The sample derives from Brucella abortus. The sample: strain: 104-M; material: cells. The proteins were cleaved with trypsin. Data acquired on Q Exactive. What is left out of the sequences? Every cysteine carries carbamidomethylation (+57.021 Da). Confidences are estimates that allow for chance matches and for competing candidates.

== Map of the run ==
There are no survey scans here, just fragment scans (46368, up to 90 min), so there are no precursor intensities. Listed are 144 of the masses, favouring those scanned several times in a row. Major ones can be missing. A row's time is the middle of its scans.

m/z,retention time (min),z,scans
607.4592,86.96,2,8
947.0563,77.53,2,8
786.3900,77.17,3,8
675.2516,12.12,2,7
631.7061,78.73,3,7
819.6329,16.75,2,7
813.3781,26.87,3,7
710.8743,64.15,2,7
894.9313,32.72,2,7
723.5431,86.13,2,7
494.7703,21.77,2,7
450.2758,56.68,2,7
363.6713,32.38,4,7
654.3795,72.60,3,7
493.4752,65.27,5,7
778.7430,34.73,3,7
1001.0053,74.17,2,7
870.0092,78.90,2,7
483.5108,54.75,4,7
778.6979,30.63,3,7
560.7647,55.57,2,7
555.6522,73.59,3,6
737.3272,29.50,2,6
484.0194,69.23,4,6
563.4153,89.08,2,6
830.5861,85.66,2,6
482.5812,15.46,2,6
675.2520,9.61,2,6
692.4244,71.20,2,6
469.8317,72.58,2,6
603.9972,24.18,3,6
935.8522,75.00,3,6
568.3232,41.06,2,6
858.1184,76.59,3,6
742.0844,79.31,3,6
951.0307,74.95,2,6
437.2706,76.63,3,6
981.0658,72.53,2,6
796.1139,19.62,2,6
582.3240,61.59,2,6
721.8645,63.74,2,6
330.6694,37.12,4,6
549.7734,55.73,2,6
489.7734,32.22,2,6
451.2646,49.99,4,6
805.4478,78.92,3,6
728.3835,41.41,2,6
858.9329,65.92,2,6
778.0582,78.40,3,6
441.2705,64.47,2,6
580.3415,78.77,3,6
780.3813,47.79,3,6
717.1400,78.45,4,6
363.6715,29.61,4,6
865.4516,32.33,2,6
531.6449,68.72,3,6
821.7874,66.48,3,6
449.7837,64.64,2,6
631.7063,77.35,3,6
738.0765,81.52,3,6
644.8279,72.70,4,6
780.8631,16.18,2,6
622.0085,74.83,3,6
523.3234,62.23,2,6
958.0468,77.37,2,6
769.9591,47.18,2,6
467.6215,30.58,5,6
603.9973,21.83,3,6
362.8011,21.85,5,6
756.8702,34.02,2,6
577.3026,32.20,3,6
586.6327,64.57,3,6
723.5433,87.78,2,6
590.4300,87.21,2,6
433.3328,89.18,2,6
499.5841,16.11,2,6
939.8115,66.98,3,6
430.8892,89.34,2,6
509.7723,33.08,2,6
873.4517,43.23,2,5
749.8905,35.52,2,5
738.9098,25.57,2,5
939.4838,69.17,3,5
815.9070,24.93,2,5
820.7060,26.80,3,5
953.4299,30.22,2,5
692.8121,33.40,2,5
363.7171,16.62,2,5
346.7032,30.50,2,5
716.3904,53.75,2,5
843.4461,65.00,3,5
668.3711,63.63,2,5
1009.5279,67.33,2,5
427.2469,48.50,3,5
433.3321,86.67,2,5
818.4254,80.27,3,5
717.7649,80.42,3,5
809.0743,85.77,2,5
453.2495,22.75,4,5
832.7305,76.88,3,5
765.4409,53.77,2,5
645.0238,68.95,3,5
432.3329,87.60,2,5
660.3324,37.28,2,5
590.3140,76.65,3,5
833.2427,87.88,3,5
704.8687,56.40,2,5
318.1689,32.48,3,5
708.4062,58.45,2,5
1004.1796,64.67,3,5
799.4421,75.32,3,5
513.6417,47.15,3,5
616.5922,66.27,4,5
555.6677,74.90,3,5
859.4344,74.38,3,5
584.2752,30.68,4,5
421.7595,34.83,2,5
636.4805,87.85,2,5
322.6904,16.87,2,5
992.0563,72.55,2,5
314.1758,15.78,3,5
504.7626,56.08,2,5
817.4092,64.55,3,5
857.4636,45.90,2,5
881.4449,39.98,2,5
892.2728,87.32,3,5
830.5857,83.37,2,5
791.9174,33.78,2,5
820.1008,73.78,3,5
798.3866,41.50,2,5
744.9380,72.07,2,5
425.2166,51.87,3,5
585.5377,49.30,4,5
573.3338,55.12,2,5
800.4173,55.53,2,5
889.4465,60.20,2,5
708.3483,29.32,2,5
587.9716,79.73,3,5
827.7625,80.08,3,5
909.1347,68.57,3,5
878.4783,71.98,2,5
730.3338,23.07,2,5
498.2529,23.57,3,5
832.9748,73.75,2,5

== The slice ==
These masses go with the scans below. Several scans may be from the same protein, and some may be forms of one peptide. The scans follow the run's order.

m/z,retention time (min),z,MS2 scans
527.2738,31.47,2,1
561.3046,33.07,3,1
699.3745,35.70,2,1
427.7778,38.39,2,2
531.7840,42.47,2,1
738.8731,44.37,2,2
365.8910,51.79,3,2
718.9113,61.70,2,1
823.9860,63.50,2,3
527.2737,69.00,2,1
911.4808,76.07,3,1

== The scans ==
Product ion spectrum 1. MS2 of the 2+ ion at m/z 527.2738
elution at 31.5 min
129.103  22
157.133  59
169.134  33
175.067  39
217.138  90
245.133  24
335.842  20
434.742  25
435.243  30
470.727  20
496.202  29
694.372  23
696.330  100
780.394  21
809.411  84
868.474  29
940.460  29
Fragment matches: 217.14 (a2), 245.13 (b2), 809.41 (y6)
Likeliest peptide: MIMAWFVR
Conf.: 0.60
Lower-ranked matches: something unlisted (prob. 0.40)
Protein: Multifunctional fusion protein (secF, Q57CH6), if the peptide is right

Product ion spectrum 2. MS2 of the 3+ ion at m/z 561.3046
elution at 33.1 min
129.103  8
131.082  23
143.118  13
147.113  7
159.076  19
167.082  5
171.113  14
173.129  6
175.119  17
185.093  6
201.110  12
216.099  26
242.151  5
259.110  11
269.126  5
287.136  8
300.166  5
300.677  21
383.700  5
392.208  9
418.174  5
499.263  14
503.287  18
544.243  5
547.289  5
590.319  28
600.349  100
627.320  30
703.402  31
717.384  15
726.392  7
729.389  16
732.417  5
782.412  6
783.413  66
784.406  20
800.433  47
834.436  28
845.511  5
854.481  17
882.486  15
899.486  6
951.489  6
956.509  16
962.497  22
Fragment matches: 143.12 (int VA-CO), 167.08 (int PS-H2O), 171.11 (int VA), 175.12 (y1), 185.09 (int PS), 242.15 (int IQ), 300.68 (y5++), 383.70 (b7-NH3++), 392.21 (b7++), 499.26 (b4), 503.29 (y4), 590.32 (b11++), 600.35 (y5), 627.32 (b5), 726.39 (b6), 729.39 (y6), 782.41 (y7-H2O), 783.41 (b7), 800.43 (y7), 854.48 (a8), 882.49 (b8), 899.49 (y8), 956.51 (y9)
Likeliest peptide: QRVDQVGVAEPSIQR
Conf.: 0.99
Protein: Multifunctional fusion protein (secF, Q57CH6)
Looks chimeric with: SAGAMLSGEVAK (2+), giving 147.11 (y1), 159.08 (b2), 216.10 (b3), 287.14 (b4), 418.17 (b5), 703.40 (y7), 834.44 (y8), 962.50 (y10)

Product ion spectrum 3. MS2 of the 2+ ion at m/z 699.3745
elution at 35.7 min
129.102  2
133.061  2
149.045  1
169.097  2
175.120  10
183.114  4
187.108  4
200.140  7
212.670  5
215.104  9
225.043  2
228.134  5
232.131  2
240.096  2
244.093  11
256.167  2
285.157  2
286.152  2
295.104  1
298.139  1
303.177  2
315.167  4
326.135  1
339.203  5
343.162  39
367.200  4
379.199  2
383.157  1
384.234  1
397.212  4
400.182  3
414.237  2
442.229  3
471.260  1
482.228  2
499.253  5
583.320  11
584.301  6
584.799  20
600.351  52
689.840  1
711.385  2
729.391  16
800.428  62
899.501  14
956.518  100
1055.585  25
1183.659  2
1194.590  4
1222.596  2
Relative to scan 2, the neutral mass is about 284.16 Da lighter. Recurring here: scan 2's y1, y5, y6, y7, y8 and y9. Shifted by that mass: that scan's b4 to 215.10 (b2 here), b5 to 343.16 (b3 here), b6 to 442.23 (b4 here), b7 to 499.25 (b5 here).
Fragment matches: 175.12 (y1), 187.11 (a2), 200.14 (int QV-CO), 215.10 (b2), 228.13 (int QV), 244.09 (int DQ), 256.17 (int VGV), 285.16 (int QVG), 286.15 (y2-NH3), 298.14 (int AEP), 303.18 (y2), 315.17 (a3), 326.14 (b3-NH3), 343.16 (b3), 397.21 (int VAEP), 400.18 (int DQVG), 414.24 (a4), 442.23 (b4), 471.26 (a5), 482.23 (b5-NH3), 499.25 (b5), 583.32 (y5-NH3), 600.35 (y5), 711.39 (y6-H2O), 729.39 (y6), 800.43 (y7), 899.50 (y8), 956.52 (y9), 1055.59 (y10), 1183.66 (y11)
Likeliest peptide: VDQVGVAEPSIQR
Conf.: 0.99
Protein: Multifunctional fusion protein (secF, Q57CH6)

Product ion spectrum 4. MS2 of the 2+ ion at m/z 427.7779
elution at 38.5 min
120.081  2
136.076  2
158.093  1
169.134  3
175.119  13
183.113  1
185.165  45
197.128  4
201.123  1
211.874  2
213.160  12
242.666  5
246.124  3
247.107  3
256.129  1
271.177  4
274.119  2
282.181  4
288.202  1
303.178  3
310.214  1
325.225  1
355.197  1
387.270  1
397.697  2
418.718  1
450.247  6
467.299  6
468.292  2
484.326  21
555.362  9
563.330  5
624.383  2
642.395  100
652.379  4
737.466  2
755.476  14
Fragment matches: 158.09 (y1-NH3), 169.13 (int PV-CO), 175.12 (y1), 183.11 (int LS-H2O), 185.17 (a2), 197.13 (int PV), 201.12 (int LS), 213.16 (b2), 242.67 (y4++), 256.13 (int SAP), 271.18 (y2-NH3), 282.18 (b3-H2O), 288.20 (y2), 310.21 (int PVI), 355.20 (int SAPV), 387.27 (y3), 467.30 (y4-NH3), 484.33 (y4), 555.36 (y5), 624.38 (y6-H2O), 642.40 (y6), 737.47 (y7-H2O), 755.48 (y7)
Likeliest peptide: VLSAPVIR
Conf.: 0.99
Protein: Multifunctional fusion protein (secF, Q57CH6)

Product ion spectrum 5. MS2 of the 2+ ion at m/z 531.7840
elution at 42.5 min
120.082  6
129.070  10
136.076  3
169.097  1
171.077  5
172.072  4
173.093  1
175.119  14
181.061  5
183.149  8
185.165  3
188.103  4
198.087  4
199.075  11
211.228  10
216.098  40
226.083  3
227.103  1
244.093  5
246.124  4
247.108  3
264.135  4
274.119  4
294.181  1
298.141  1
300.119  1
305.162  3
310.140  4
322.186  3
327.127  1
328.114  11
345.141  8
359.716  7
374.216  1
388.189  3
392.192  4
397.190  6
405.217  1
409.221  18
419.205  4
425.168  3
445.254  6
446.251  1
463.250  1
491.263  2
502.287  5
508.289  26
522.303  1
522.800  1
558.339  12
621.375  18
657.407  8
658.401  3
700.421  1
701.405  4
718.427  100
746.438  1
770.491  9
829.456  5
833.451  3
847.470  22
Fragment matches: 120.08 (imm F), 175.12 (y1), 188.10 (a2), 198.09 (b2-H2O), 199.08 (b2-NH3), 216.10 (b2), 226.08 (int NE-H2O), 227.10 (int EP), 244.09 (int NE), 305.16 (y2-NH3), 322.19 (y2), 327.13 (b3-H2O), 328.11 (b3-NH3), 345.14 (b3), 359.72 (y6++), 392.19 (y3-NH3), 409.22 (y3), 425.17 (b4-NH3), 491.26 (y4-NH3), 508.29 (y4), 621.38 (y5), 700.42 (y6-H2O), 701.41 (y6-NH3), 718.43 (y6), 829.46 (y7-H2O), 847.47 (y7)
Likeliest peptide: TNEPIVSFR
Conf.: 0.99
Protein: Multifunctional fusion protein (secF, Q57CH6)
Looks chimeric with: QYLVLAAQR (2+), giving 374.22 (y3), 405.22 (b3), 445.25 (y4), 558.34 (y5), 657.41 (y6), 770.49 (y7)

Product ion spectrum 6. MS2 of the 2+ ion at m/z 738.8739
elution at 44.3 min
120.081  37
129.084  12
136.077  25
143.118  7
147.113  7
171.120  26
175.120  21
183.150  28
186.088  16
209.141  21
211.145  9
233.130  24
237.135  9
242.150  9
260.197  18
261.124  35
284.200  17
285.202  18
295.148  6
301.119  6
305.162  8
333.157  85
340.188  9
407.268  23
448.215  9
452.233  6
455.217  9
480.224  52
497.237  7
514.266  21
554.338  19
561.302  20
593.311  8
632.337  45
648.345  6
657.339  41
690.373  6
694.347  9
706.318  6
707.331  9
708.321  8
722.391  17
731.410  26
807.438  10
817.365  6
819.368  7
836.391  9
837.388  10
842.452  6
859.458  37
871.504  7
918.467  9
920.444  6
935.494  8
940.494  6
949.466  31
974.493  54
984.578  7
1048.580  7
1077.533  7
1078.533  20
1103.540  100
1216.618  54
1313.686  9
Fragment matches: 136.08 (imm Y), 175.12 (y1), 183.15 (int PI-CO), 211.15 (int PI), 233.13 (a2), 261.12 (b2), 284.20 (int VAL), 340.19 (int PIE), 448.22 (y4), 455.22 (int PIED), 561.30 (y5), 632.34 (y6), 648.35 (y12-H2O++), 657.34 (y12++), 731.41 (y7), 842.45 (y8-NH3), 859.46 (y8), 974.49 (y9), 1103.54 (y10), 1216.62 (y11), 1313.69 (y12)
Likeliest peptide: YPIEDQVALSGER
Conf.: 0.99
Protein: Multifunctional fusion protein (secF, Q57CH6)

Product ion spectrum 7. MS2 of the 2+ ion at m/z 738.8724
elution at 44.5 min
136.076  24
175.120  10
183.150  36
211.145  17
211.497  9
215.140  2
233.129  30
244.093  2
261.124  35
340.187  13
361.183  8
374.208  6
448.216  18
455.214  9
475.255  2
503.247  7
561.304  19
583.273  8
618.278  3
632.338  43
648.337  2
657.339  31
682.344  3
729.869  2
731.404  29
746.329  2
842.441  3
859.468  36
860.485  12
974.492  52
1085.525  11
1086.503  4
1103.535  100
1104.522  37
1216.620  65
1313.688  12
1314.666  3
The same precursor as scan 6 and at about the same time. Recurring here: scan 6's y5, y6, y7, y8, y9, y10, y11 and y12++.
Fragment matches: 136.08 (imm Y), 175.12 (y1), 183.15 (int PI-CO), 211.15 (int PI), 233.13 (a2), 244.09 (int DQ), 261.12 (b2), 340.19 (int PIE), 361.18 (y3), 374.21 (b3), 448.22 (y4), 455.21 (int PIED), 475.26 (a4), 503.25 (b4), 561.30 (y5), 583.27 (int PIEDQ), 618.28 (b5), 632.34 (y6), 648.34 (y12-H2O++), 657.34 (y12++), 682.34 (int PIEDQV), 729.87 (parent-H2O++), 731.40 (y7), 842.44 (y8-NH3), 859.47 (y8), 974.49 (y9), 1085.53 (y10-H2O), 1086.50 (y10-NH3), 1103.54 (y10), 1216.62 (y11)
Likeliest peptide: YPIEDQVALSGER
Conf.: 0.99
Protein: Multifunctional fusion protein (secF, Q57CH6)

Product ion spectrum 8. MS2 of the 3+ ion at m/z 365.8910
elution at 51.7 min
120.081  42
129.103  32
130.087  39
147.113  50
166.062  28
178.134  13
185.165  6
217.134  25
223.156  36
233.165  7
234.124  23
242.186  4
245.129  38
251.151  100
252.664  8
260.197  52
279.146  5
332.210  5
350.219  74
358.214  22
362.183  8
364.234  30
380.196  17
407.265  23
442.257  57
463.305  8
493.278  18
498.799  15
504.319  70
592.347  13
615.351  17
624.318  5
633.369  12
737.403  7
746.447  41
Fragment matches: 120.08 (imm F), 129.10 (y1-H2O), 130.09 (y1-NH3), 147.11 (y1), 185.17 (a2), 217.13 (int PF-CO), 223.16 (int LH-CO), 242.19 (y2-H2O), 245.13 (int PF), 251.15 (int LH), 252.66 (y4++), 260.20 (y2), 332.21 (b3-H2O), 350.22 (b3), 358.21 (int PFL), 362.18 (int HIE-H2O), 364.23 (int LHI), 380.20 (int HIE), 407.27 (y3), 442.26 (y7++), 463.31 (b4), 493.28 (int LHIE), 498.80 (y8++), 504.32 (y4), 592.35 (b5), 615.35 (y5-H2O), 633.37 (y5), 746.45 (y6)
Likeliest peptide: VLHIEPFLK
Conf.: 0.99
Protein: Multifunctional fusion protein (secF, Q57CH6)

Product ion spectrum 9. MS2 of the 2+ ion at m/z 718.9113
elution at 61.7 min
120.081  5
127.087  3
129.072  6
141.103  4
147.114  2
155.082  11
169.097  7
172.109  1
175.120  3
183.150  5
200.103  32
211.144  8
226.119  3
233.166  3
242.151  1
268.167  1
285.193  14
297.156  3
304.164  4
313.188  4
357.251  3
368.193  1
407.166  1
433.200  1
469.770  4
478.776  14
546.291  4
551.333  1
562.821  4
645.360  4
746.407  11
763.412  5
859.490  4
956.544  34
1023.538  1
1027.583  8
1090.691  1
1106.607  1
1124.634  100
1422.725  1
Fragment matches: 141.10 (int PA-CO), 169.10 (int PA), 172.11 (a3), 175.12 (y1), 183.15 (int LP-CO), 200.10 (b3), 211.14 (int LP), 242.15 (int GAL), 285.19 (a4), 304.16 (y2), 313.19 (b4), 469.77 (y8-H2O++), 478.78 (y8++), 546.29 (y4), 562.82 (y10++), 645.36 (y5), 746.41 (y6), 859.49 (y7), 956.54 (y8), 1027.58 (y9), 1124.63 (y10)
Likeliest peptide: AGALPAPLTVIEER
Conf.: 0.99
Protein: Multifunctional fusion protein (secF, Q57CH6)

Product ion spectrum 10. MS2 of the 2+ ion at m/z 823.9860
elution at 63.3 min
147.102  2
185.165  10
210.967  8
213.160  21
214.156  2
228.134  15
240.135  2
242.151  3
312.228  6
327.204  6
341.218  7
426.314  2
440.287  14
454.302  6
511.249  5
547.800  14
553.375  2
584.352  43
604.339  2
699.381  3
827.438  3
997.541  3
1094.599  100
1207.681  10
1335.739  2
Fragment matches: 185.17 (a2), 213.16 (b2), 214.16 (int QL-CO), 228.13 (int VQ), 242.15 (int QL), 312.23 (b3), 327.20 (int VVQ), 341.22 (int VQL), 440.29 (b4), 511.25 (int PGLQD), 547.80 (y10++), 553.38 (b5), 584.35 (y5), 604.34 (y11++), 699.38 (y6), 827.44 (y7), 997.54 (y9), 1094.60 (y10), 1207.68 (y11), 1335.74 (y12)
Likeliest peptide: IVVQLPGLQDPAQLR
Conf.: 0.99
Protein: Multifunctional fusion protein (secF, Q57CH6)

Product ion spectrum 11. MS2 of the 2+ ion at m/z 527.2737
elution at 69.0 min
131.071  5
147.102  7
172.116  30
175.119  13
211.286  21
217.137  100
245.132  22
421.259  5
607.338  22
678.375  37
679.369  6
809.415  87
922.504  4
Fragment matches: 175.12 (y1), 217.14 (a2), 245.13 (b2), 421.26 (y3), 607.34 (y4), 678.38 (y5), 809.42 (y6), 922.50 (y7)
Likeliest peptide: MIMAWFVR
Conf.: 0.99
Protein: Multifunctional fusion protein (secF, Q57CH6)

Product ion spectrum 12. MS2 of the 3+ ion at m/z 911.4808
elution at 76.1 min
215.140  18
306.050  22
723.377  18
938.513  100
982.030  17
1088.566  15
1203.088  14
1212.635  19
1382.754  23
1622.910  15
Fragment matches: 215.14 (b2), 1203.09 (y21++), 1622.91 (y14)
Likeliest peptide: LTLTEAGFNYHLDSALQQSLEIIR
Conf.: 0.60
Lower-ranked matches: something unlisted (prob. 0.40)
Protein: Multifunctional fusion protein (secF, Q57CH6), if the peptide is right

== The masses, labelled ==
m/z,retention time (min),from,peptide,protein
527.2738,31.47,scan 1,MIMAWFVR (uncertain),"secF, if the peptide is right"
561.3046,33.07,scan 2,QRVDQVGVAEPSIQR,secF
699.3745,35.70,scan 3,VDQVGVAEPSIQR,secF
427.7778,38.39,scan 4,VLSAPVIR,secF
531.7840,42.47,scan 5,TNEPIVSFR,secF
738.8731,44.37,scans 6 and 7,YPIEDQVALSGER,secF
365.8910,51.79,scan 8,VLHIEPFLK,secF
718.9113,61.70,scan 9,AGALPAPLTVIEER,secF
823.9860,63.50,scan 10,IVVQLPGLQDPAQLR,secF
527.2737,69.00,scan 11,MIMAWFVR,secF
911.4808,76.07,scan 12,LTLTEAGFNYHLDSALQQSLEIIR (uncertain),"secF, if the peptide is right"

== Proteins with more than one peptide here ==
- Scans 2, 3, 4, 5, 6, 7, 8, 9, 10 and 11: 9 peptides of Multifunctional fusion protein (secF, Q57CH6). These scans cover residues 170-184, 190-204, 244-256, 268-276, 305-312, 340-353, 512-519 and 525-533 of its 845 residues. Scans 1 and 12 may belong here too.